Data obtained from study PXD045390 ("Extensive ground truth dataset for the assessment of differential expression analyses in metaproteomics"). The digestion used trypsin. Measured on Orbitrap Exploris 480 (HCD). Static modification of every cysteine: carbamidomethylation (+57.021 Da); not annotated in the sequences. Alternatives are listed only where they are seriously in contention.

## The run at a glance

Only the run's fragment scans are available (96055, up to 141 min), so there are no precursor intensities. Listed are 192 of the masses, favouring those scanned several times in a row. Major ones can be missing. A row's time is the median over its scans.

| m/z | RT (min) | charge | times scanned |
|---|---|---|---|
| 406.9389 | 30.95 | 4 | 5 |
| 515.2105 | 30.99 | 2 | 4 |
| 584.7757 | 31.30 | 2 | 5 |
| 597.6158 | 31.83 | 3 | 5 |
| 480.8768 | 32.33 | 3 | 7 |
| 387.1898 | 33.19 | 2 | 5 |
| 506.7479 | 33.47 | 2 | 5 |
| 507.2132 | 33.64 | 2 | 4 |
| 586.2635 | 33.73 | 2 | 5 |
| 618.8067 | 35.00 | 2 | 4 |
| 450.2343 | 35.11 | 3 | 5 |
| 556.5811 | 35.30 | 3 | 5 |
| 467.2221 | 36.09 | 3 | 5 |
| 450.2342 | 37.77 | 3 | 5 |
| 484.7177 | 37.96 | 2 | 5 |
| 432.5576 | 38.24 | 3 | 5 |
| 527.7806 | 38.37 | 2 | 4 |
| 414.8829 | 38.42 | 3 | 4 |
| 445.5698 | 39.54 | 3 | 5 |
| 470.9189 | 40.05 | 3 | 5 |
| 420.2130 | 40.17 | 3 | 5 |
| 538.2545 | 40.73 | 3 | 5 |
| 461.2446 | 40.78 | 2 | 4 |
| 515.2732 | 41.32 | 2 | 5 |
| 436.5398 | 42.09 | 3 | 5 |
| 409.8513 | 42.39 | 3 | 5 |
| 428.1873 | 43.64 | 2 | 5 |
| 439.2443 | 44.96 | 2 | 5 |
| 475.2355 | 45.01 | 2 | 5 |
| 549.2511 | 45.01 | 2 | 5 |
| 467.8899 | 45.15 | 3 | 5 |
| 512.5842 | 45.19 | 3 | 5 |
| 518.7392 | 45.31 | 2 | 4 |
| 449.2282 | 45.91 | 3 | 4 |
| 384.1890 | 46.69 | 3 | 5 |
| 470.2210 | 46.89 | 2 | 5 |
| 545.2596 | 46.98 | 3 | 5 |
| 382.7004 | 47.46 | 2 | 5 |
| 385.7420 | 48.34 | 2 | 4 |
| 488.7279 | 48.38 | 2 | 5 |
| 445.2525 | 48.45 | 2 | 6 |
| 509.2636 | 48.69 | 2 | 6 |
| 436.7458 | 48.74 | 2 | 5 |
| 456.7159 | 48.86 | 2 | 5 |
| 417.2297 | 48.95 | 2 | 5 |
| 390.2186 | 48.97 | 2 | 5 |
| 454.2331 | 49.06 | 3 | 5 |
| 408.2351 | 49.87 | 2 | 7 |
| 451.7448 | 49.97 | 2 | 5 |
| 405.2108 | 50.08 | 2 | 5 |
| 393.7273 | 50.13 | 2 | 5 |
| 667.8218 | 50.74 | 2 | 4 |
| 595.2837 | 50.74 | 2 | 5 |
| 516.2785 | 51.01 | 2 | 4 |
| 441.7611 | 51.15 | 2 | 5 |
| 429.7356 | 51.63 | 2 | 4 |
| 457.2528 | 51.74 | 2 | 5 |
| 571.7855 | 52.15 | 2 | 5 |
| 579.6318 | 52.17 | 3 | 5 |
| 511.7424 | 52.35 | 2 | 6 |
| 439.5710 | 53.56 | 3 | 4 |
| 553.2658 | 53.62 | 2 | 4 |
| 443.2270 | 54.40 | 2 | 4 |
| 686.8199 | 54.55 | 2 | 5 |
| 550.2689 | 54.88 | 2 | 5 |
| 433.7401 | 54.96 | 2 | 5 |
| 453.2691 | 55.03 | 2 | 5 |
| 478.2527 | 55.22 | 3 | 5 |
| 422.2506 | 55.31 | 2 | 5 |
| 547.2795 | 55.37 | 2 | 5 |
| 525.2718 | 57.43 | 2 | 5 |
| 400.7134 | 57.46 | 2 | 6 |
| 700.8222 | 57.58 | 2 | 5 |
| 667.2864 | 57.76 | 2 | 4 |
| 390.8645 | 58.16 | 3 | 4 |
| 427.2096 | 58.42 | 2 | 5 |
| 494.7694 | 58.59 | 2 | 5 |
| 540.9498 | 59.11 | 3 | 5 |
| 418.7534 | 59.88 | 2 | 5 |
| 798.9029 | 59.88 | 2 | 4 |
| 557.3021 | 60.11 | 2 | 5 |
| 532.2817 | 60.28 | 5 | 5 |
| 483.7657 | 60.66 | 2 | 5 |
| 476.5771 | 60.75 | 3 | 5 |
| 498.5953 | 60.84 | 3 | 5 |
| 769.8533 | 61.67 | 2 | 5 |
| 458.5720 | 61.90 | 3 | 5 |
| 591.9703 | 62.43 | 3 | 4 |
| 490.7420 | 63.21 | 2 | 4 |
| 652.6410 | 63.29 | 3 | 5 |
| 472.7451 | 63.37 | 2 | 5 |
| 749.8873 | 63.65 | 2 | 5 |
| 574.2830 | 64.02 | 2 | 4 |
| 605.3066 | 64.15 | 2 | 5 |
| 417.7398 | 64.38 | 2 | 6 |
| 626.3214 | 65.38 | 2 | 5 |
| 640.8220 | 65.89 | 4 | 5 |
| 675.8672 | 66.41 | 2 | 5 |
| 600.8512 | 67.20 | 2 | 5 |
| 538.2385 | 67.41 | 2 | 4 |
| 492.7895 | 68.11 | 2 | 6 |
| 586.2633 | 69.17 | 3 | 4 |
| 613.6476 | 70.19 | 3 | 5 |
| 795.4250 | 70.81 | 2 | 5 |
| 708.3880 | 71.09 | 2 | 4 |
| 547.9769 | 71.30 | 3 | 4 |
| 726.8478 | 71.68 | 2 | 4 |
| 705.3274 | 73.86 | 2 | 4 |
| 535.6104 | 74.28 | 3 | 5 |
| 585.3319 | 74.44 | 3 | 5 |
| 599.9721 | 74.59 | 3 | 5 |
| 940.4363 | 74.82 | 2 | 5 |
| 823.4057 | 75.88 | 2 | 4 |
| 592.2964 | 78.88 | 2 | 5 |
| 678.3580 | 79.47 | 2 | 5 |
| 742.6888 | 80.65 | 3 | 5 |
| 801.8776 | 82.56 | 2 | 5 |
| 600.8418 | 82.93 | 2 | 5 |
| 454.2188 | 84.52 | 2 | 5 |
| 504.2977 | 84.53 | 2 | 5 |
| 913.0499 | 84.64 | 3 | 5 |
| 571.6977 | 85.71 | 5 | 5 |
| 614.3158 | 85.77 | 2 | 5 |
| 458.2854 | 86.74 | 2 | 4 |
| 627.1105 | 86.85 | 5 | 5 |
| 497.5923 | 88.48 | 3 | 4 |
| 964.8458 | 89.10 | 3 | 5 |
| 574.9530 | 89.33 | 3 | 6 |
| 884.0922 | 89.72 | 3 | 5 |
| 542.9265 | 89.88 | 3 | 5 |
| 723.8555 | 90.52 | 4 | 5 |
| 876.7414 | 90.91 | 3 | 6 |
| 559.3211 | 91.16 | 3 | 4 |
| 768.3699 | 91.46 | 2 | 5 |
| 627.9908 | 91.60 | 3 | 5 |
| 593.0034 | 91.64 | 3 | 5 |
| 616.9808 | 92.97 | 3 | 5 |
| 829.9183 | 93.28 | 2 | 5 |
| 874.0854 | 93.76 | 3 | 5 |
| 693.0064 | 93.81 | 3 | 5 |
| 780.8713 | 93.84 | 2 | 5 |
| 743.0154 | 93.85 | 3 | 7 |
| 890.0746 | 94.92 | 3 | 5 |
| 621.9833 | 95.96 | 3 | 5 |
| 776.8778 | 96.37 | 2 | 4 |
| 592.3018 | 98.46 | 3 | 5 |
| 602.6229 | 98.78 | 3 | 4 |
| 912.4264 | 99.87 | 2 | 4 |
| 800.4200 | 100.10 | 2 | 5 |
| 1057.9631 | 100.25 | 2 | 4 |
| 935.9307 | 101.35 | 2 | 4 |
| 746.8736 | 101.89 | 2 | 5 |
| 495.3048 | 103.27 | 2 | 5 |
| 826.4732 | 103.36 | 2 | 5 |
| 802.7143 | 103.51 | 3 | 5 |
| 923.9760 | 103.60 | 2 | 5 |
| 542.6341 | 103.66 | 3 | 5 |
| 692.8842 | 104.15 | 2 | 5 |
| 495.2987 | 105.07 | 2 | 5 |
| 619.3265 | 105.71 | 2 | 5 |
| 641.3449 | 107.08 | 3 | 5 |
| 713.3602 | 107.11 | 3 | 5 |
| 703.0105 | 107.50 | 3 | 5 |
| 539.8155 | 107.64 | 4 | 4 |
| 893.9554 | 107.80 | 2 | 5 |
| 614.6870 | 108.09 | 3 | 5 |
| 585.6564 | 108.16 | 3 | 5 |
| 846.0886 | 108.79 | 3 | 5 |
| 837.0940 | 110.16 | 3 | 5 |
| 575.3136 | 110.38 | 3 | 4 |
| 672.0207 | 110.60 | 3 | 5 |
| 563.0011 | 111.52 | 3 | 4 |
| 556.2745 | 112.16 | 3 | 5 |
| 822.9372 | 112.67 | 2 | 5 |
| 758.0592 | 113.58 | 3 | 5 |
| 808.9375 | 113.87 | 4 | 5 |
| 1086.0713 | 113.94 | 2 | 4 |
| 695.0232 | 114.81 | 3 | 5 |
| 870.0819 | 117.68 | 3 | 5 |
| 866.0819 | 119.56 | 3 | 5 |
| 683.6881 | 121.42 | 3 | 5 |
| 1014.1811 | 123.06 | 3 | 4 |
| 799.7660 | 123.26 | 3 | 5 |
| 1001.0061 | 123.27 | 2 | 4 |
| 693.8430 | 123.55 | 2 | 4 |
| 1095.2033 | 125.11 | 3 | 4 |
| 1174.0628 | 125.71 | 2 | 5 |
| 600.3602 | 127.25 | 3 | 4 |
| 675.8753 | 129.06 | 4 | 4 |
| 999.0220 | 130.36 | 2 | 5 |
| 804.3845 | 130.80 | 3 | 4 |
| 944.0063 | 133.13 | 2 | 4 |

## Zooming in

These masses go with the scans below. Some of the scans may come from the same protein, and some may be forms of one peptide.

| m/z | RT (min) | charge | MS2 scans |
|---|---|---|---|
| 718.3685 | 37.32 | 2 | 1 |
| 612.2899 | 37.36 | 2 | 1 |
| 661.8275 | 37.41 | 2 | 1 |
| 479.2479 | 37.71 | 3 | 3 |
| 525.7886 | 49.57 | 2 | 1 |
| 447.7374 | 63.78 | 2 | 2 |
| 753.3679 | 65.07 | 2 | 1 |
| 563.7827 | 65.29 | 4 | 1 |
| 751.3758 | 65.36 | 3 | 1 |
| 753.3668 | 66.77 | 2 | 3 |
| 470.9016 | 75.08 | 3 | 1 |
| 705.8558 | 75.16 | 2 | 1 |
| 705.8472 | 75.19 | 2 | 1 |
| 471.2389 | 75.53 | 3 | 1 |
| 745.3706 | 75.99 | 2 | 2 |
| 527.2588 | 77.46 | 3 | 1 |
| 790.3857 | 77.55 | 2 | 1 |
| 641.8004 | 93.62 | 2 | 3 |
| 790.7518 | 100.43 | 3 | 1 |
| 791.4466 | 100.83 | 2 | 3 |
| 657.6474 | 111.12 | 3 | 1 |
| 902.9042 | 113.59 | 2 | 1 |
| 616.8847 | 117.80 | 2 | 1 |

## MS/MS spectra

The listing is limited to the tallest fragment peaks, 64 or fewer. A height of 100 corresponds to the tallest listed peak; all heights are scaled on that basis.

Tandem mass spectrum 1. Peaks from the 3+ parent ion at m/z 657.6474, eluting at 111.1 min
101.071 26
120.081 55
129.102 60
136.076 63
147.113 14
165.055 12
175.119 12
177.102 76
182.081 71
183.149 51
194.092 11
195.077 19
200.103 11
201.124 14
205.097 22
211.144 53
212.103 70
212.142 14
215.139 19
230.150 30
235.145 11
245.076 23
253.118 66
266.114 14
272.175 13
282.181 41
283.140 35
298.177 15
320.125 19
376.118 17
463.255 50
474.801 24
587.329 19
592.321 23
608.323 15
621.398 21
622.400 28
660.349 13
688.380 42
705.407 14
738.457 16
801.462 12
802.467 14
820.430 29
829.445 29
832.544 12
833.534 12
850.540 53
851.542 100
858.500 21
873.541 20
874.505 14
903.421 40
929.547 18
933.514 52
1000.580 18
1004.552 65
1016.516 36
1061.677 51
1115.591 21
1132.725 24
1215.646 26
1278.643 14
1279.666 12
Peak labels:
y1 +K	147.113
y6	660.349
y9 +GAD	903.421
y10 +L	1016.516
y11 +V	1115.591
y12 +Y	1278.643
b2 +GF	205.097
b3 +D	320.125
y1-H2O	129.102
a2	177.102
Imm-F	120.081
Imm-Y	136.076
ID: GFDEMIYVLGADHGGYVK - 0.90

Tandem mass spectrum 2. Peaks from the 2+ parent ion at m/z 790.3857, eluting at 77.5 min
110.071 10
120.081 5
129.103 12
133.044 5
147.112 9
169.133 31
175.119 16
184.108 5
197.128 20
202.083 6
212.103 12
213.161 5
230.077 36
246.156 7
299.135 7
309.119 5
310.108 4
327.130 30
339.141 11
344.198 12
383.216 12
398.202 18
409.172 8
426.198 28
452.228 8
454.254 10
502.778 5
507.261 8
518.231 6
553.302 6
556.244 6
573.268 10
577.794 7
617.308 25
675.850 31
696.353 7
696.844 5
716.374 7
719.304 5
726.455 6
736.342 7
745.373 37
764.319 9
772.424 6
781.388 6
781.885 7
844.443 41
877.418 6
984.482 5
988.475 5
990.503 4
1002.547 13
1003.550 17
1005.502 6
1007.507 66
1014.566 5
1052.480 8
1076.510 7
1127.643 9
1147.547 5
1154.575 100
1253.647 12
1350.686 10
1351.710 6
Peak labels:
y1 +R	175.119
y2 +A	246.156
y3 +H	383.216
y4 +A	454.254
y6 +QY	745.373
y7 +V	844.443
y8 +Y	1007.507
y9 +F	1154.575
y9(2+)	577.794
y10 +V	1253.647
y11 +P	1350.686
y11(2+)	675.850
b2 +DN	230.077
b3 +P	327.130
b4 +V	426.198
b5 +F	573.268
b3-H2O	309.119
b4-NH3	409.172
b5-NH3	556.244
b6-NH3	719.304
a2	202.083
a3	299.135
a4	398.202
p-H2O(2+)	781.388
int(PV-CO)	169.133
int(NP-CO)	184.108
int(PV)	197.128
int(NP)	212.103
int(PVF)	344.198
int(PVFY)	507.261
Imm-H	110.071
Imm-F	120.081
p-H2O(2+) M+1	781.885
ID: DNPVFYVQYAHAR - 0.99

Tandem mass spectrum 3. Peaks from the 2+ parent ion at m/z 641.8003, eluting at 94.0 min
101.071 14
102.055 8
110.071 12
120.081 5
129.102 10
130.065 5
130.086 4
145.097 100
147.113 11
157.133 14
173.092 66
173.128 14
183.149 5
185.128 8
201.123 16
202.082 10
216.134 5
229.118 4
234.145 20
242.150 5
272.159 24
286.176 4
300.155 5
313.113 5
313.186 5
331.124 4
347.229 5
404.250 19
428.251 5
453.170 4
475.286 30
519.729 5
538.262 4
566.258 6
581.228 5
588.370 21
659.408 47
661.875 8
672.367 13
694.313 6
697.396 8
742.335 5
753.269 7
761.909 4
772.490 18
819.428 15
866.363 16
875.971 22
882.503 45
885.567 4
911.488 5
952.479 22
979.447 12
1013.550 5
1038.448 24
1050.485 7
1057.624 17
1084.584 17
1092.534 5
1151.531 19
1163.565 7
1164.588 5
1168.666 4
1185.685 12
Peak labels:
y1 +K	147.113
y6	742.335
y8 +PL	952.479
b2 +NS	202.082
b3 +E	331.124
y1-H2O	129.102
y1-NH3	130.086
y2-NH3	201.123
y10-NH3	1151.531
b3-H2O	313.113
Imm-E	102.055
Imm-F	120.081
ID: NSEPLDFDFAK - 0.90
Probably co-isolated: TAIDEAHQGDIIAIAGLSK (3+), giving b2 173.092, y2 234.145, b3 286.176, y3 347.229, y4 404.250, y5 475.286, y6 588.370, y7 659.408, y8 772.490, b10 1038.448, y11 1057.624, y12 1185.685

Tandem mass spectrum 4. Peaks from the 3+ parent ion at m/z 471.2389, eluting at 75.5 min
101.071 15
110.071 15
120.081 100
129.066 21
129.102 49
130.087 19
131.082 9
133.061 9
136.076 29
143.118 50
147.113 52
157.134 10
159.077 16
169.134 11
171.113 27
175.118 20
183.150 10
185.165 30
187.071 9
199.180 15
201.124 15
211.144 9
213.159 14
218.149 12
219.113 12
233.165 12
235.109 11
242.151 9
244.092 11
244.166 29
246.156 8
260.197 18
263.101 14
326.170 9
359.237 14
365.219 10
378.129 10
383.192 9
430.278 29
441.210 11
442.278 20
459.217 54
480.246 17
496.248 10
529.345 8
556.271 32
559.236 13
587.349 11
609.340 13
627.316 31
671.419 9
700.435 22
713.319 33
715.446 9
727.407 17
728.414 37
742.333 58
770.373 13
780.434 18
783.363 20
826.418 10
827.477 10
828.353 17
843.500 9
Peak labels:
y1 +K	147.113
y2 +A	218.149
y3 +F	365.219
y4 +D	480.246
y5 +F	627.316
y6 +D	742.333
b4	459.217
b5 +P	556.271
y1-H2O	129.102
y1-NH3	130.087
y2-NH3	201.124
b4-H2O	441.210
int(PLD)	326.170
int(DFD)	378.129
Imm-F	120.081
ID: KNSEPLDFDFAK with an M+1 precursor - 0.99

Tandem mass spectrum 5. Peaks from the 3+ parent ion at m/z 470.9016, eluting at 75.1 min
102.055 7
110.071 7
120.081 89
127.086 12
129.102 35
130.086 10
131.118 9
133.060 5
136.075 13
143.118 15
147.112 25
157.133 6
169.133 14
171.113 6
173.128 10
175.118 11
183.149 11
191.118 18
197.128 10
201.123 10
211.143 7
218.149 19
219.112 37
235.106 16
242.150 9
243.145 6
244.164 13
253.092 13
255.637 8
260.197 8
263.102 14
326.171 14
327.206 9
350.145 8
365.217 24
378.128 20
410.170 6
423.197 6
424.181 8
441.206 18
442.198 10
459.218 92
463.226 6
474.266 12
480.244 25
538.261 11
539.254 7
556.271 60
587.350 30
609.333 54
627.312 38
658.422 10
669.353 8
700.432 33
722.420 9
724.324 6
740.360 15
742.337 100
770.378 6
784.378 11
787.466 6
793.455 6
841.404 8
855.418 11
Compared with scan 3, this peptide measures about 128.10 Da heavier. The peaks in common include scan 3's y1 and y6. Moved by the same mass: scan 3's b3 to 459.218 (b4 here).
Peak labels:
y1 +K	147.112
y2 +A	218.149
y3 +F	365.217
y4 +D	480.244
y5 +F	627.312
y6 +D	742.337
y7 +L	855.418
b2 +KN	243.145
b4 +SE	459.218
b5 +P	556.271
b6 +L	669.353
b7 +D	784.378
y1-H2O	129.102
y1-NH3	130.086
y2-NH3	201.123
y6-H2O	724.324
b4-H2O	441.206
b5-H2O	538.261
int(PL-CO)	183.149
int(FA-CO)	191.118
int(PL)	211.143
int(FA)	219.112
int(DF-CO)	235.106
int(DF)	263.102
int(PLD)	326.171
int(DFD)	378.128
int(FDF)	410.170
Imm-E	102.055
Imm-F	120.081
ID: KNSEPLDFDFAK - 0.99

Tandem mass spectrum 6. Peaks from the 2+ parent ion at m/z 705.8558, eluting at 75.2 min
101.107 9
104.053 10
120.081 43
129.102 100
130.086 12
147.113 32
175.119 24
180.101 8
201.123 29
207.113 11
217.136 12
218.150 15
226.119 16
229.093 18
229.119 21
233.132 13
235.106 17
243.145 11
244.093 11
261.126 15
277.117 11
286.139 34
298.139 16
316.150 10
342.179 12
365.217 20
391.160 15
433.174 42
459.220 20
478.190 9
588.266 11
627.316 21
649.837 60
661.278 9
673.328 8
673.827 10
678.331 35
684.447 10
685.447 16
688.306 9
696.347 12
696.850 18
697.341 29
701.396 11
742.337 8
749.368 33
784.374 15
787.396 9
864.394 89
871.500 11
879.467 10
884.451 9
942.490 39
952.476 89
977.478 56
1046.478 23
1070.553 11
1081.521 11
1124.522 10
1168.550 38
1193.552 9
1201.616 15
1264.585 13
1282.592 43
Same neutral mass as scan 5, in a different charge state and at about the same time. The peaks in common include scan 5's b2, b4, y1, y2, y3, y5 and y6.
Peak labels:
y1 +K	147.113
y2 +A	218.150
y3 +F	365.217
y5 +FD	627.316
y6 +D	742.337
y8 +PL	952.476
y9 +E	1081.521
y10 +S	1168.550
y11 +N	1282.592
b2 +KN	243.145
b4 +SE	459.220
b9	1046.478
b10 +F	1193.552
b11 +A	1264.585
y1-H2O	129.102
y1-NH3	130.086
y2-NH3	201.123
b2-NH3	226.119
b10-H2O(2+)	588.266
a1	101.107
p-H2O(2+)	696.850
p-NH3(2+)	697.341
Imm-F	120.081
ID: KNSEPLDFDFAK - 0.90
Probably co-isolated: GDIM(ox)IDAGNANFR (2+), giving y1 175.119, b3 286.139, b4 433.174, y6 678.331, y7 749.368, y8 864.394, y9 977.478

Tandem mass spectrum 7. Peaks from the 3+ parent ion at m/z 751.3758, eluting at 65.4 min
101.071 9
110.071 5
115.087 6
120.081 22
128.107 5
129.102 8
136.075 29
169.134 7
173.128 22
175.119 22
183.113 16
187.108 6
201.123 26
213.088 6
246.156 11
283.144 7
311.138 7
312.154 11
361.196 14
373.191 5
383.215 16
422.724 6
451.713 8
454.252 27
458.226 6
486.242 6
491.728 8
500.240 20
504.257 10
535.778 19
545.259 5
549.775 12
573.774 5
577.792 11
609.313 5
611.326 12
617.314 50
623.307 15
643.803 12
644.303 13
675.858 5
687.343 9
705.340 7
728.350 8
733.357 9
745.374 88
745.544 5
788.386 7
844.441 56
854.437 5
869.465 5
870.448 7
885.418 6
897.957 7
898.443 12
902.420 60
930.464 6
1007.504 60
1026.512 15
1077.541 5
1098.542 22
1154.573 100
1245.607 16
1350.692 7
Compared with scan 2, the neutral mass is about 672.35 Da heavier. Shared peaks include that scan's y4, y6, y7, y8, y9, y9(2+), y11 and y11(2+). Moved by the same mass: scan 2's b2 to 902.420 (b8 here), b4 to 1098.542 (b10 here), b5 to 1245.607 (b11 here).
Peak labels:
y1 +R	175.119
y2 +A	246.156
y3 +H	383.215
y4 +A	454.252
y5 +Y	617.314
y6 +Q	745.374
y6(2+)	373.191
y7 +V	844.441
y7(2+)	422.724
y8 +Y	1007.504
y8(2+)	504.257
y9 +F	1154.573
y9(2+)	577.792
y11 +PV	1350.692
y11(2+)	675.858
y14(2+) +KDN	854.437
y15(2+) +S	897.957
y17(2+) +EQ	1026.512
b2 +VT	201.123
b4 +EQ	458.226
b5 +S	545.259
b7 +KD	788.386
b8 +N	902.420
b8(2+)	451.713
b9(2+) +P	500.240
b10 +V	1098.542
b10(2+)	549.775
b11 +F	1245.607
b11(2+)	623.307
y6-NH3	728.350
b2-H2O	183.113
b3-H2O	312.154
b9-NH3(2+)	491.728
a2	173.128
int(FY-CO)	283.144
int(FY)	311.138
Imm-Q	101.071
Imm-H	110.071
Imm-F	120.081
Imm-Y	136.075
ID: VTEQSKDNPVFYVQYAHAR - 0.99

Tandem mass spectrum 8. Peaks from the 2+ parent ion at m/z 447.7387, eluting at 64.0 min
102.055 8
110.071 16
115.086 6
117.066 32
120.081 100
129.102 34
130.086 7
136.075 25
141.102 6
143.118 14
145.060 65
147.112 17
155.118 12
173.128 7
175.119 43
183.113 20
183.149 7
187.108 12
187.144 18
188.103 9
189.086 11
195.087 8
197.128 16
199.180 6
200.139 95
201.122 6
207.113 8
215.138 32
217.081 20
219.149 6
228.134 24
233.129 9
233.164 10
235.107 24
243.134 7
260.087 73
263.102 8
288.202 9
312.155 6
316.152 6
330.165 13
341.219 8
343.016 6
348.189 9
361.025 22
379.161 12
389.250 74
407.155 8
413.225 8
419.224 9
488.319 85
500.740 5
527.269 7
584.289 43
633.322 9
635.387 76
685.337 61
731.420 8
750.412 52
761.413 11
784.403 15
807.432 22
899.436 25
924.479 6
Peak labels:
y1 +R	175.119
y2 +L	288.202
y3 +T	389.250
y4 +V	488.319
y5 +F	635.387
y6 +D	750.412
y7 +G	807.432
b2 +SG	145.060
b3 +D	260.087
b4 +F	407.155
a2	117.066
a4	379.161
int(VT-CO)	173.128
int(VT-H2O)	183.113
int(TL-CO)	187.144
int(TL-H2O)	197.128
int(VT)	201.122
int(TL)	215.138
int(DF-CO)	235.107
int(DF)	263.102
int(FVT)	348.189
Imm-F	120.081
ID: SGDFVTLR - 0.99
Probably co-isolated: NLLTDVTGNTHR (3+), giving b2 228.134, b3 341.219, y3 413.225, y4 527.269, y5 584.289, y6 685.337, y7 784.403, y8 899.436

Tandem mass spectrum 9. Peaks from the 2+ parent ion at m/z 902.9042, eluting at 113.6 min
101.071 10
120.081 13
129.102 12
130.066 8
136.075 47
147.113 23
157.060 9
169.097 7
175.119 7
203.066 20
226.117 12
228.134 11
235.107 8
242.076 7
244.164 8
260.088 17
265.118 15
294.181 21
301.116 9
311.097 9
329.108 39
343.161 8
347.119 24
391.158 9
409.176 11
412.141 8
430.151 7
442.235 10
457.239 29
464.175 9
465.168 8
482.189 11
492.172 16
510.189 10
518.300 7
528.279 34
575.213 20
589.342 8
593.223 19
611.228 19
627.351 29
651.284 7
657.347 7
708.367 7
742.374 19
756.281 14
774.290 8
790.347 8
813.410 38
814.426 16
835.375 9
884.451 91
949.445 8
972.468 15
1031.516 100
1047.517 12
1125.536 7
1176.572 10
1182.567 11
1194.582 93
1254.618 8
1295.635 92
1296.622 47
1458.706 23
Peak labels:
y1 +K	147.113
y2 +F	294.181
y3 +Y	457.239
y4 +A	528.279
y5 +V	627.351
y6 +D	742.374
y7 +A	813.410
y8 +A	884.451
y9 +F	1031.516
y10 +Y	1194.582
y11 +T	1295.635
y12 +Y	1458.706
b2 +SD	203.066
b3 +G	260.088
b4 +S	347.119
b5 +Y	510.189
b6 +T	611.228
b7 +Y	774.290
y1-H2O	129.102
y10-H2O	1176.572
b3-H2O	242.076
b4-H2O	329.108
b5-H2O	492.172
b6-H2O	593.223
b7-H2O	756.281
a5	482.189
int(AY)	235.107
int(YT)	265.118
Imm-F	120.081
Imm-Y	136.075
ID: SDGSYTYFAADVAYFK - 0.99

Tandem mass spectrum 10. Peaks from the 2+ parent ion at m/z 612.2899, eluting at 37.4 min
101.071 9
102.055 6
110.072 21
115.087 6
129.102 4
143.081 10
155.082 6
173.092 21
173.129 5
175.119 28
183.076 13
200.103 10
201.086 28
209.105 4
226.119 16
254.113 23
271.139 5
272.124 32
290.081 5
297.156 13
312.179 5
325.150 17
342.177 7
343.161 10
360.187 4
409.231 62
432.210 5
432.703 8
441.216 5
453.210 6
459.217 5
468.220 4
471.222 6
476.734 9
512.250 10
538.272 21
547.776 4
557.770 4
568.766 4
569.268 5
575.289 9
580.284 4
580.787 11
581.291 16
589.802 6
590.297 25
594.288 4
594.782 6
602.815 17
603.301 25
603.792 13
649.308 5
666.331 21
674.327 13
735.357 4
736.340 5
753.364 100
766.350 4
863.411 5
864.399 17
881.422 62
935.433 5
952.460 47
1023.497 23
Peak labels:
y1 +R	175.119
y2 +H	312.179
y3 +P	409.231
y4 +E	538.272
y5 +Q	666.331
y6 +S	753.364
y7 +Q	881.422
y7(2+)	441.216
y8 +A	952.460
y8(2+)	476.734
y9 +A	1023.497
y9(2+)	512.250
y10(2+) +A	547.776
b2 +EA	201.086
b3 +A	272.124
b4 +A	343.161
b5 +Q	471.222
y5-NH3	649.308
y6-H2O	735.357
y6-NH3	736.340
y7-H2O	863.411
y7-NH3	864.399
y7-H2O(2+)	432.210
y7-NH3(2+)	432.703
y8-NH3	935.433
y8-NH3(2+)	468.220
b2-H2O	183.076
b3-H2O	254.113
b4-H2O	325.150
b5-H2O	453.210
a1	102.055
a2	173.092
int(AA-CO)	115.087
int(AA)	143.081
int(AQ)	200.103
int(AAQ)	271.139
int(AAAQ)	342.177
Imm-Q	101.071
Imm-H	110.072
ID: EAAAQSQEPHR - 0.99

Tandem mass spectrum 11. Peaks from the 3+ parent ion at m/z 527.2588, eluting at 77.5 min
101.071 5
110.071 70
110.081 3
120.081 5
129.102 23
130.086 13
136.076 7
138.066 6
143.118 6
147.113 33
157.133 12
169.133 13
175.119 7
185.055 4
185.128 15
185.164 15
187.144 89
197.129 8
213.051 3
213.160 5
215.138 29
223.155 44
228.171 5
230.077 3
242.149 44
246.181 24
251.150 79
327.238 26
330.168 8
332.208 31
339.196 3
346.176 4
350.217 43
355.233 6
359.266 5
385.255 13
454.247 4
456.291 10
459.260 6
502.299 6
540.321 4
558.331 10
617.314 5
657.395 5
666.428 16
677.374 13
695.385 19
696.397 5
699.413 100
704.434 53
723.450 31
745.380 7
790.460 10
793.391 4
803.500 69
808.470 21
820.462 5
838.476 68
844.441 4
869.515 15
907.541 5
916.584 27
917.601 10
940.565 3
The same neutral mass as scan 2, at another charge and at about the same time. Recurring here: that scan's b2, y1, y4, y6 and y7.
Peak labels:
y1 +R	175.119
y4 +AHA	454.247
y5 +Y	617.314
y6 +Q	745.380
y7 +V	844.441
b2 +DN	230.077
b2-NH3	213.051
Imm-Q	101.071
Imm-H	110.071
Imm-F	120.081
Imm-Y	136.076
ID: DNPVFYVQYAHAR - 0.90
Probably co-isolated: HLVPFTIVK (2+), giving y1 147.113, y2 246.181, b2 251.150, b3 350.217, y3 359.266, b6 695.385, y6 704.434, y7 803.500, b7 808.470, b8 907.541, y8 916.584

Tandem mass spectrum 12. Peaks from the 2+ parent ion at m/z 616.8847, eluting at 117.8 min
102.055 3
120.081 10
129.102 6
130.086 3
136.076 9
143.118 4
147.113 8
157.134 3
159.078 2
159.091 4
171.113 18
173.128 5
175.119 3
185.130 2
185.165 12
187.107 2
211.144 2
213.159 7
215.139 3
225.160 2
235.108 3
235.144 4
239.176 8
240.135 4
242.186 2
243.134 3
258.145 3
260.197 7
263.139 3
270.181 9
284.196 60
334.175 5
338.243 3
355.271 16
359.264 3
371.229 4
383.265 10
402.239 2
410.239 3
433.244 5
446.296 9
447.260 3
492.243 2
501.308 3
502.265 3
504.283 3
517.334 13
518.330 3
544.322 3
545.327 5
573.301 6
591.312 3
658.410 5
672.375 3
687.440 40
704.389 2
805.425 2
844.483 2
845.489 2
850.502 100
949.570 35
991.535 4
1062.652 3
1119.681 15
Peak labels:
y1 +K	147.113
y2 +L	260.197
y3 +V	359.264
y4 +S	446.296
y5 +A	517.334
y7 +AV	687.440
y8 +Y	850.502
y9 +V	949.570
y10 +L	1062.652
y11 +G	1119.681
b2 +LG	171.113
b3 +L	284.196
b4 +V	383.265
y1-H2O	129.102
y1-NH3	130.086
y2-H2O	242.186
a2	143.118
a4	355.271
int(AS)	159.078
int(LV-CO)	185.165
int(SV)	187.107
int(LV)	213.159
int(YA)	235.108
int(VY-CO)	235.144
int(VAS-H2O)	240.135
int(VAS)	258.145
int(VY)	263.139
int(GLV)	270.181
int(VYA)	334.175
int(ASVL)	371.229
int(GLVY)	433.244
int(LVYA)	447.260
Imm-Y	136.076
ID: LGLVYAVASVLK - 0.99

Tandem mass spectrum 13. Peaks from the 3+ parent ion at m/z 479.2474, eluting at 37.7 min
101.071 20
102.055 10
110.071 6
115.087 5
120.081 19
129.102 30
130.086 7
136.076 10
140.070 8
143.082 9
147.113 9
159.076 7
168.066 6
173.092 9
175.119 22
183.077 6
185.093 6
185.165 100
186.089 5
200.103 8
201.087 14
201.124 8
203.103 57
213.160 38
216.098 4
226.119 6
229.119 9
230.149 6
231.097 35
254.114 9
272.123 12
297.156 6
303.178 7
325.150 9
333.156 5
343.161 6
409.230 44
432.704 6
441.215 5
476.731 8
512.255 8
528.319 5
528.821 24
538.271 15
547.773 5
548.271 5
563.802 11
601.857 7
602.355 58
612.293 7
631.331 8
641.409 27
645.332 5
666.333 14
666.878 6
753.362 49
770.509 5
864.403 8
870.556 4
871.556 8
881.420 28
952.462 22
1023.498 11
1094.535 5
Compared with scan 10, the neutral mass is about 212.16 Da heavier. Shared peaks include scan 10's y6, y7, y7(2+), y8, y8(2+), y9, y9(2+) and y10(2+).
Peak labels:
y1 +R	175.119
y3 +PH	409.230
y4 +E	538.271
y5 +Q	666.333
y6 +S	753.362
y7 +Q	881.420
y7(2+)	441.215
y8 +A	952.462
y8(2+)	476.731
y9 +A	1023.498
y9(2+)	512.255
y10 +A	1094.535
y10(2+)	547.773
y11(2+) +E	612.293
b2 +IV	213.160
y7-NH3	864.403
y7-NH3(2+)	432.704
a2	185.165
int(AA-CO)	115.087
int(AA)	143.082
int(EA-CO)	173.092
int(EA-H2O)	183.077
int(AQ)	200.103
int(EA)	201.087
int(VE-CO)	201.124
int(QS)	216.098
int(VE)	229.119
int(EAA-H2O)	254.114
int(EAA)	272.123
int(EAAA)	343.161
Imm-Q	101.071
Imm-E	102.055
Imm-H	110.071
y10(2+) M+1	548.271
ID: IVEAAAQSQEPHR - 0.99

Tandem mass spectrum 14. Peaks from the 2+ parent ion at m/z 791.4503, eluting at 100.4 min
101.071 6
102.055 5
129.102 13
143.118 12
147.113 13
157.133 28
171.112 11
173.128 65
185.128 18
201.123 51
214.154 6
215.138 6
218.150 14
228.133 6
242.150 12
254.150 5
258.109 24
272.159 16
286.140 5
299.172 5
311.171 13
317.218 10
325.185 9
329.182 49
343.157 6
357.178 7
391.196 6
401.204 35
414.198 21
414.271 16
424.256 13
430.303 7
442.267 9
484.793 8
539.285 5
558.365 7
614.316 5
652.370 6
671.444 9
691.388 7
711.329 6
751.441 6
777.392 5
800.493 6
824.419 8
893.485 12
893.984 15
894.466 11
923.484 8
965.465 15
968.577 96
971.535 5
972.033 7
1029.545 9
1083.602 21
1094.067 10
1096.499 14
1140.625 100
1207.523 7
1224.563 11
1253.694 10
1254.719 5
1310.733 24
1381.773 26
Peak labels:
y1 +K	147.113
y2 +A	218.150
y3 +V	317.218
y4 +L	430.303
y5 +Q	558.365
y6 +L	671.444
y7 +E	800.493
y9 +PA	968.577
y9(2+)	484.793
y10 +D	1083.602
y11 +G	1140.625
y13 +GI	1310.733
y14 +A	1381.773
y14(2+)	691.388
b2 +TV	201.123
b3 +A	272.159
b4 +G	329.182
b5 +I	442.267
b7 +GD	614.316
y1-H2O	129.102
b3-H2O	254.150
b4-H2O	311.171
b5-H2O	424.256
a2	173.128
a5	414.271
int(VA-CO)	143.118
int(VA)	171.112
int(LQ-CO)	214.154
int(VAG)	228.133
int(LQ)	242.150
int(IGD)	286.140
int(AGIG)	299.172
int(PAELQ)	539.285
int(PAELQL)	652.370
Imm-Q	101.071
Imm-E	102.055
ID: TVAGIGDPAELQLVAK - 0.99
Probably co-isolated: ADAVQMAEDVATMTK (2+), giving b3 258.109, b4 357.178, y9 965.465, y10 1096.499, y11 1224.563

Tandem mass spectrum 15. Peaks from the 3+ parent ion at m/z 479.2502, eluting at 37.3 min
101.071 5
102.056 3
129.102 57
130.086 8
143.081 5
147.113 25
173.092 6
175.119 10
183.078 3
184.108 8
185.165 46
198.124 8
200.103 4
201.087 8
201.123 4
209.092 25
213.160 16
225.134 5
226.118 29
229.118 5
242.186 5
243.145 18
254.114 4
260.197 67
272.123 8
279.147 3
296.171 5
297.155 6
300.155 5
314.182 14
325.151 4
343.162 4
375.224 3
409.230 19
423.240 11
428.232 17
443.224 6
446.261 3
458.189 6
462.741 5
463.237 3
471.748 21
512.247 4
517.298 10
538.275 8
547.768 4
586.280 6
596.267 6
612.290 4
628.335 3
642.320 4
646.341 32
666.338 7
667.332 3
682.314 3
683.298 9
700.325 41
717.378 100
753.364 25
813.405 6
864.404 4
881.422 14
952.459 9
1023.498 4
The same precursor as scan 13 and at about the same time. The peaks in common include that scan's y5, y6, y7, y8, y9, y9(2+), y10(2+) and y11(2+).
Peak labels:
y1 +R	175.119
y3 +PH	409.230
y4 +E	538.275
y5 +Q	666.338
y6 +S	753.364
y7 +Q	881.422
y8 +A	952.459
y9 +A	1023.498
y9(2+)	512.247
y10(2+) +A	547.768
y11(2+) +E	612.290
b2 +IV	213.160
y7-NH3	864.404
a2	185.165
int(EAA-H2O)	254.114
int(EAA)	272.123
int(VEA)	300.155
int(EAAA)	343.162
Imm-Q	101.071
Imm-E	102.056
ID: IVEAAAQSQEPHR - 0.99

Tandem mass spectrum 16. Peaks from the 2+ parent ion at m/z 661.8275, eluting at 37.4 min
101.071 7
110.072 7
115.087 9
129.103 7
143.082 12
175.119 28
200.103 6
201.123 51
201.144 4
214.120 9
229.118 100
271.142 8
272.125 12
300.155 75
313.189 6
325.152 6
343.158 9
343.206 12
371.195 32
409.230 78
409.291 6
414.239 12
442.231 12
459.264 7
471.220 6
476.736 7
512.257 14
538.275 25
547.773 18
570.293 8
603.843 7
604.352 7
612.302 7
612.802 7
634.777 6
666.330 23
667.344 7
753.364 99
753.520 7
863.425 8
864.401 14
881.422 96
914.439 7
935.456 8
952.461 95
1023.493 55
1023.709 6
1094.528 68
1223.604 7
Relative to scan 10, the neutral mass is about 99.08 Da heavier. Recurring here: that scan's y5, y6, y7, y8, y8(2+), y9, y9(2+) and y10(2+). Shifted by that mass: that scan's b2 to 300.155 (b3 here), b3 to 371.195 (b4 here), b4 to 442.231 (b5 here), b5 to 570.293 (b6 here).
Peak labels:
y1 +R	175.119
y3 +PH	409.230
y4 +E	538.275
y5 +Q	666.330
y6 +S	753.364
y7 +Q	881.422
y8 +A	952.461
y8(2+)	476.736
y9 +A	1023.493
y9(2+)	512.257
y10 +A	1094.528
y10(2+)	547.773
y11(2+) +E	612.302
b2 +VE	229.118
b3 +A	300.155
b4 +A	371.195
b5 +A	442.231
b6 +Q	570.293
b9 +SQE	914.439
y7-H2O	863.425
y7-NH3	864.401
a2	201.123
int(AA-CO)	115.087
int(AA)	143.082
int(AQ)	200.103
int(AAA)	214.120
int(AAQ)	271.142
int(EAA)	272.125
Imm-Q	101.071
Imm-H	110.072
y11(2+) M+1	612.802
ID: VEAAAQSQEPHR - 0.99

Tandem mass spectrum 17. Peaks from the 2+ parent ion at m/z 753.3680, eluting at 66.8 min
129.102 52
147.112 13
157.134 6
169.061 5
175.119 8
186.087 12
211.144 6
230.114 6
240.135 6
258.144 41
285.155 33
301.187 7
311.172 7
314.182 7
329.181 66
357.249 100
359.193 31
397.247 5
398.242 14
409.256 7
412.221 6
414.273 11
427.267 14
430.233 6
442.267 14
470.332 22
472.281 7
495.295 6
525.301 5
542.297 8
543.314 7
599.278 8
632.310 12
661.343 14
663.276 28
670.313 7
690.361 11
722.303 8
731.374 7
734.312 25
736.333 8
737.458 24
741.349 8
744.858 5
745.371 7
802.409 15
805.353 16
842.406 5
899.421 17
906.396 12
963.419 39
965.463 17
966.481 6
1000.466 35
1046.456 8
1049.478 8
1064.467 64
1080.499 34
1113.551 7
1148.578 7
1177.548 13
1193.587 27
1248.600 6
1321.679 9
Peak labels:
y1 +R	175.119
y5	663.276
y6 +A	734.312
y7 +A	805.353
y8 +T	906.396
y9 +G	963.419
y10 +T	1064.467
y11 +I	1177.548
b3 +SGL	258.144
b4 +A	329.181
b5 +I	442.267
b6 +T	543.314
y5-CH4SO	599.278
y6-CH4SO	670.313
y7-CH4SO	741.349
y9-CH4SO	899.421
y10-CH4SO	1000.466
y10-H2O	1046.456
y11-CH4SO	1113.551
b3-H2O	240.135
b4-H2O	311.172
b6-H2O	525.301
a4	301.187
a5	414.273
p-NH3(2+)	744.858
int(GTA)	230.114
ID: SGLAITGTAAPDEM(ox)R - 0.99
Probably co-isolated: GQKLDYAVCLPDK (2+), giving y1 147.112, b2 186.087, b3 314.182, y3 359.193, b4 427.267, b5 542.297, y5 632.310, y6 731.374, y7 802.409, y9 1080.499, b10 1148.578, y10 1193.587, y11 1321.679

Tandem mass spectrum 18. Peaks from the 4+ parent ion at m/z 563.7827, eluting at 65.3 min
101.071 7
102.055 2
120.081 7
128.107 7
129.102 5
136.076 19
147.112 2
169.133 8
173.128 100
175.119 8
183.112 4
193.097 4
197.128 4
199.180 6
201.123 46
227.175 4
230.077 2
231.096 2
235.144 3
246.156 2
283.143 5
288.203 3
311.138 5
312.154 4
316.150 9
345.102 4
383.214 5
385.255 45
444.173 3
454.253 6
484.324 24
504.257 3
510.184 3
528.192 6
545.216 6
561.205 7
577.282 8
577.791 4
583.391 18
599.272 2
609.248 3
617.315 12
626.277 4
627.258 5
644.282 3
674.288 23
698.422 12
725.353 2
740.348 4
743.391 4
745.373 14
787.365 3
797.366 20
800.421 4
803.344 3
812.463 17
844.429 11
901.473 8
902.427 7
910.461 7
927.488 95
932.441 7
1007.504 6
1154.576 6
The same neutral mass as scan 7, in a different charge state and at about the same time. Shared peaks include scan 7's y3, y4, y5, y6, y8, y8(2+), y9 and y9(2+).
Peak labels:
y1 +R	175.119
y2 +A	246.156
y3 +H	383.214
y4 +A	454.253
y5 +Y	617.315
y6 +Q	745.373
y8 +YV	1007.504
y8(2+)	504.257
y9 +F	1154.576
y9(2+)	577.791
b2 +VT	201.123
b8	902.427
b2-H2O	183.112
b3-H2O	312.154
a2	173.128
Imm-Q	101.071
Imm-E	102.055
Imm-F	120.081
Imm-Y	136.076
ID: VTEQSKDNPVFYVQYAHAR - 0.99
Probably co-isolated: TVDNDVVPIR (2+), giving y2 288.203, b3 316.150, y3 385.255, y4 484.324, b5 545.216, y5 583.391, y6 698.422, y7 812.463, y8 927.488

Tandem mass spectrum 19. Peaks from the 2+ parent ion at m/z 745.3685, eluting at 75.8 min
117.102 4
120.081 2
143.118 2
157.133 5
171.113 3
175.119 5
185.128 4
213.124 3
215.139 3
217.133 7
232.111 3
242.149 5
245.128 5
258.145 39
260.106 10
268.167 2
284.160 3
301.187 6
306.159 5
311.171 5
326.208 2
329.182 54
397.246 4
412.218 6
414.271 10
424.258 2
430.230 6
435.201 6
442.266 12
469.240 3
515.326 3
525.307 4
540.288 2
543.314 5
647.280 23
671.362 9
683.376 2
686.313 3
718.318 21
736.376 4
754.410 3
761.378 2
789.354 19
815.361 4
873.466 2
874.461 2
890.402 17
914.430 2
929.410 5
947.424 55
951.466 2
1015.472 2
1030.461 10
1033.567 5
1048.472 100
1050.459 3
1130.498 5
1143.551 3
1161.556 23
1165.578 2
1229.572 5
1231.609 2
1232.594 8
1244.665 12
Compared with scan 17, the neutral mass is about 16.00 Da lighter. Recurring here: scan 17's b3, b4, b5, b6 and y1. Moved by the same mass: scan 17's y5 to 647.280, y6 to 718.318, y7 to 789.354, y8 to 890.402, y9 to 947.424.
Peak labels:
y1 +R	175.119
y2 +M	306.159
y3 +E	435.201
y5 +PD	647.280
y6 +A	718.318
y7 +A	789.354
y8 +T	890.402
y9 +G	947.424
y10 +T	1048.472
y11 +I	1161.556
y12 +A	1232.594
b3 +SGL	258.145
b4 +A	329.182
b5 +I	442.266
b6 +T	543.314
y9-H2O	929.410
y10-H2O	1030.461
y11-H2O	1143.551
b4-H2O	311.171
b5-H2O	424.258
b6-H2O	525.307
b8-H2O	683.376
b9-H2O	754.410
a4	301.187
a5	414.271
int(GL-CO)	143.118
int(LA-CO)	157.133
int(GL)	171.113
int(LA)	185.128
int(IT)	215.139
int(GLA)	242.149
ID: SGLAITGTAAPDEMR - 0.99
Probably co-isolated: VCVDTVESGFM(ox)TK (2+), giving b2 260.106, y6 686.313, y7 815.361, y8 914.430, y9 1015.472, y10 1130.498, y11 1229.572

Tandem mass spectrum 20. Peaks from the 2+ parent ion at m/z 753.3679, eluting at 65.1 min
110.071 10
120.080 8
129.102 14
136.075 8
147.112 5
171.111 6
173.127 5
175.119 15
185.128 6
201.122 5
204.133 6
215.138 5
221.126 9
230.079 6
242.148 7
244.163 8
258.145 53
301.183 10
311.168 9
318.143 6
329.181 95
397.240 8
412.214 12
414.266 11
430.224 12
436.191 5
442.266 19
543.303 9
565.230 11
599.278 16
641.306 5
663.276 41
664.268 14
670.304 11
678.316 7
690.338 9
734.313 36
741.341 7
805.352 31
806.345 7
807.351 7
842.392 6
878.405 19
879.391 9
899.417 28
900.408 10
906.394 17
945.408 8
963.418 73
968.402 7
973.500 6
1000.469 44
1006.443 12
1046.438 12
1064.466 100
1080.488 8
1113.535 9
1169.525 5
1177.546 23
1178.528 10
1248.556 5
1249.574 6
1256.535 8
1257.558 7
Same precursor as scan 17, but 2 min earlier. Shared peaks include that scan's y1, y5, y6, y7, y8, y9, y10 and y11.
Peak labels:
y1 +R	175.119
y5	663.276
y6 +A	734.313
y7 +A	805.352
y8 +T	906.394
y9 +G	963.418
y10 +T	1064.466
y11 +I	1177.546
b3 +SGL	258.145
b4 +A	329.181
b5 +I	442.266
y5-CH4SO	599.278
y9-CH4SO	899.417
y9-H2O	945.408
y10-CH4SO	1000.469
b4-H2O	311.168
int(GL)	171.111
int(LA)	185.128
int(IT)	215.138
int(GLA)	242.148
ID: SGLAITGTAAPDEM(ox)R - 0.99

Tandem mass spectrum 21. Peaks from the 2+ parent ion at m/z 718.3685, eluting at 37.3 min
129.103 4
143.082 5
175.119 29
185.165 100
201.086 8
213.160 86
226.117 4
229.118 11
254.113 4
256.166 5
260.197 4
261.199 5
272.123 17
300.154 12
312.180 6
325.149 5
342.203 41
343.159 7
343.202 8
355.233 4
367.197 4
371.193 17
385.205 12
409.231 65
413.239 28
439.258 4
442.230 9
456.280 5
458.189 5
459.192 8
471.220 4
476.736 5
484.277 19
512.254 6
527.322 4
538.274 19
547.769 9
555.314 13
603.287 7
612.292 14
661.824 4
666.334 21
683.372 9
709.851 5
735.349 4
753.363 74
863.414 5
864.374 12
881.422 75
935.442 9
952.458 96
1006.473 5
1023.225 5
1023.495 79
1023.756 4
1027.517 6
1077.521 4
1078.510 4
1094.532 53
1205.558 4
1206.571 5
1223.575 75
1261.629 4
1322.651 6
The same neutral mass as scan 13, at another charge and at about the same time. The peaks in common include that scan's y7, y8, y8(2+), y9, y9(2+), y10, y10(2+) and y11(2+).
Peak labels:
y1 +R	175.119
y2 +H	312.180
y3 +P	409.231
y4 +E	538.274
y5 +Q	666.334
y6 +S	753.363
y7 +Q	881.422
y8 +A	952.458
y8(2+)	476.736
y9 +A	1023.495
y9(2+)	512.254
y10 +A	1094.532
y10(2+)	547.769
y11 +E	1223.575
y11(2+)	612.292
y12 +V	1322.651
y12(2+)	661.824
b2 +IV	213.160
b3 +E	342.203
b4 +A	413.239
b5 +A	484.277
b6 +A	555.314
b7 +Q	683.372
y6-H2O	735.349
y7-H2O	863.414
y9-NH3	1006.473
y11-H2O	1205.558
y11-H2O(2+)	603.287
a2	185.165
a5	456.280
a6	527.322
p-NH3(2+)	709.851
int(AA)	143.082
int(EA)	201.086
int(VE)	229.118
int(EAA-H2O)	254.113
int(EAA)	272.123
int(VEA)	300.154
int(EAAA)	343.159
int(VEAA)	371.193
y11-H2O M+1	1206.571
ID: IVEAAAQSQEPHR - 0.99

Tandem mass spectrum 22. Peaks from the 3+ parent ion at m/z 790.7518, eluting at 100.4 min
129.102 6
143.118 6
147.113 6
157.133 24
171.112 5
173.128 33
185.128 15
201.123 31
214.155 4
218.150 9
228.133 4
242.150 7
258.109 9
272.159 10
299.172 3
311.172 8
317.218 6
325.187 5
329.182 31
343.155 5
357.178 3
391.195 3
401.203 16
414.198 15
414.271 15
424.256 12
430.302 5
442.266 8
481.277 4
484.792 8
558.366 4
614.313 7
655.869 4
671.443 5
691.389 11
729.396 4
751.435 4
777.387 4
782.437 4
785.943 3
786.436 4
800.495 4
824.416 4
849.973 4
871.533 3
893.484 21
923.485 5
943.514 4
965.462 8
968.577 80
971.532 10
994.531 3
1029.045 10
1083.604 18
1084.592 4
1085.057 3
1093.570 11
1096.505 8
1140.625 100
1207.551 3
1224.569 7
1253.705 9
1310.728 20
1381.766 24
Against scan 14, this peptide measures about 788.35 Da heavier. Recurring here: scan 14's y6, y9, y9(2+), y10, y11, y13, y14 and y14(2+).
Peak labels:
y1 +K	147.113
y2 +A	218.150
y3 +V	317.218
y4 +L	430.302
y5 +Q	558.366
y6 +L	671.443
y9 +PAE	968.577
y9(2+)	484.792
y10 +D	1083.604
y11 +G	1140.625
y12 +I	1253.705
y13 +G	1310.728
y13(2+)	655.869
y14 +A	1381.766
y14(2+)	691.389
y20(2+)	1029.045
y21(2+) +E	1093.570
y1-H2O	129.102
y2-NH3	201.123
y16-H2O(2+)	782.437
y21-NH3(2+)	1085.057
int(VA-CO)	143.118
int(VA)	171.112
int(LQ-CO)	214.155
int(VAG)	228.133
int(LQ)	242.150
int(TVA)	272.159
int(AGIG)	299.172
int(QTV-H2O)	311.172
int(QTV)	329.182
ID: SPEEFAQTVAGIGDPAELQLVAK - 0.90

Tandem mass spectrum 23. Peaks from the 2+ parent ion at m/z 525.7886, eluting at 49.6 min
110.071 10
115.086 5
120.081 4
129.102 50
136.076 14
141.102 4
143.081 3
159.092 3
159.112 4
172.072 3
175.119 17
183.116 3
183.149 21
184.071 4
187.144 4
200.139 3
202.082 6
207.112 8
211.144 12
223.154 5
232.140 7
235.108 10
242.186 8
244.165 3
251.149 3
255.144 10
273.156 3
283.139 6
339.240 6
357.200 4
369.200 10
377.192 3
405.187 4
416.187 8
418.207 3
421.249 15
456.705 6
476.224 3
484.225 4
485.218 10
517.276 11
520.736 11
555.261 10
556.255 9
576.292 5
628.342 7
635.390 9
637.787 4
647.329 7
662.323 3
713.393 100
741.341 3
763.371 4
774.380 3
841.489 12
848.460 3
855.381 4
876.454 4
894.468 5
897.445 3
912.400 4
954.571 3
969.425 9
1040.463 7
Relative to scan 8, this peptide measures about 156.10 Da heavier. Shared peaks include that scan's y1 and y5. Moved by the same mass: that scan's b3 to 416.187 (b4 here).
Peak labels:
y1 +R	175.119
y5	635.390
y8 +SGD	894.468
b4	416.187
b6 +FV	662.323
b7 +T	763.371
b8 +L	876.454
a8	848.460
p-NH3(2+)	517.276
Imm-F	120.081
ID: RSGDFVTLR - 0.90

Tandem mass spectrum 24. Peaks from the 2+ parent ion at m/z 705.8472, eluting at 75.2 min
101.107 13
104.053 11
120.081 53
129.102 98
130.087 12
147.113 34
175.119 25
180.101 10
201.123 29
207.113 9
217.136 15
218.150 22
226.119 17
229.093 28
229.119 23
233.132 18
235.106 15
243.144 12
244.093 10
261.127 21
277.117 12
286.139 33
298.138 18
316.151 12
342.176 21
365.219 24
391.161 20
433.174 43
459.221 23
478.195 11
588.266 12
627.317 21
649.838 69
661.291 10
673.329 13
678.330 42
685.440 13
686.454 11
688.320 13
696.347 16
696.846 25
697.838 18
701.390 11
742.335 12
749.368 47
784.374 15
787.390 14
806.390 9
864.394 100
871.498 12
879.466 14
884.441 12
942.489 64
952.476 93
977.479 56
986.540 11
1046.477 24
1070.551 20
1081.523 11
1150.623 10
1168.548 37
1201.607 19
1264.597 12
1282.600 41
The same neutral mass as scan 5, in a different charge state and at about the same time. The peaks in common include scan 5's b2, b4, b7, y1, y2, y3, y5 and y6.
Peak labels:
y1 +K	147.113
y2 +A	218.150
y3 +F	365.219
y5 +FD	627.317
y6 +D	742.335
y8 +PL	952.476
y9 +E	1081.523
y10 +S	1168.548
y11 +N	1282.600
b2 +KN	243.144
b4 +SE	459.221
b7 +PLD	784.374
b9 +FD	1046.477
b11 +FA	1264.597
y1-H2O	129.102
y1-NH3	130.087
y2-NH3	201.123
b2-NH3	226.119
b10-H2O(2+)	588.266
a1	101.107
p-H2O(2+)	696.846
Imm-F	120.081
ID: KNSEPLDFDFAK - 0.99
Probably co-isolated: GDIM(ox)IDAGNANFR (2+), giving y1 175.119, b3 286.139, b4 433.174, b6 661.291, y6 678.330, y7 749.368, y8 864.394, y9 977.479

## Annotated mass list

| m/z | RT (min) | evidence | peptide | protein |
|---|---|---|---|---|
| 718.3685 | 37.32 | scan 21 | IVEAAAQSQEPHR | argS |
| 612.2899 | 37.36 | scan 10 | EAAAQSQEPHR | argS |
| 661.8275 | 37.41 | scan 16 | VEAAAQSQEPHR | argS |
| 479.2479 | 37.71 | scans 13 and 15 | IVEAAAQSQEPHR | argS |
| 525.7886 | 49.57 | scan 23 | RSGDFVTLR | argS |
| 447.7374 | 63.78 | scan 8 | SGDFVTLR | argS |
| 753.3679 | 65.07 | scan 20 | SGLAITGTAAPDEM(ox)R | argS |
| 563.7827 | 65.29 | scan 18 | VTEQSKDNPVFYVQYAHAR | argS |
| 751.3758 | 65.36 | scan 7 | VTEQSKDNPVFYVQYAHAR | argS |
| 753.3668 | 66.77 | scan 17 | SGLAITGTAAPDEM(ox)R | argS |
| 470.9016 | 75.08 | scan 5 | KNSEPLDFDFAK | argS |
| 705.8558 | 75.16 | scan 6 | KNSEPLDFDFAK | argS |
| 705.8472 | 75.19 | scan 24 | KNSEPLDFDFAK | argS |
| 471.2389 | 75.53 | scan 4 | KNSEPLDFDFAK with an M+1 precursor | argS |
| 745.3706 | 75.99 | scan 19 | SGLAITGTAAPDEMR | argS |
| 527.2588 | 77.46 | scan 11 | DNPVFYVQYAHAR | argS |
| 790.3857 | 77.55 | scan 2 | DNPVFYVQYAHAR | argS |
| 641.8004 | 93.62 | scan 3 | NSEPLDFDFAK | argS |
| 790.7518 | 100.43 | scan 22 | SPEEFAQTVAGIGDPAELQLVAK | argS |
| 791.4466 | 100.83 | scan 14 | TVAGIGDPAELQLVAK | argS |
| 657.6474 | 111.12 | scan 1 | GFDEMIYVLGADHGGYVK | argS |
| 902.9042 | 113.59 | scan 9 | SDGSYTYFAADVAYFK | argS |
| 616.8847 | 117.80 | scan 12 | LGLVYAVASVLK | argS |

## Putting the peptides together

- Scans 1, 2, 3, 4, 5, 6, 7, 8, 9, 10, 11, 12, 13, 14, 15, 16, 17, 18, 19, 20, 21, 22, 23 and 24: 15 peptides of Arginine--tRNA ligase (argS, B5ZMF2, Rhizobium leguminosarum). These scans cover residues 327-342, 348-365, 403-411, 430-460, 478-500, 507-519 and 559-585 of its 585 residues.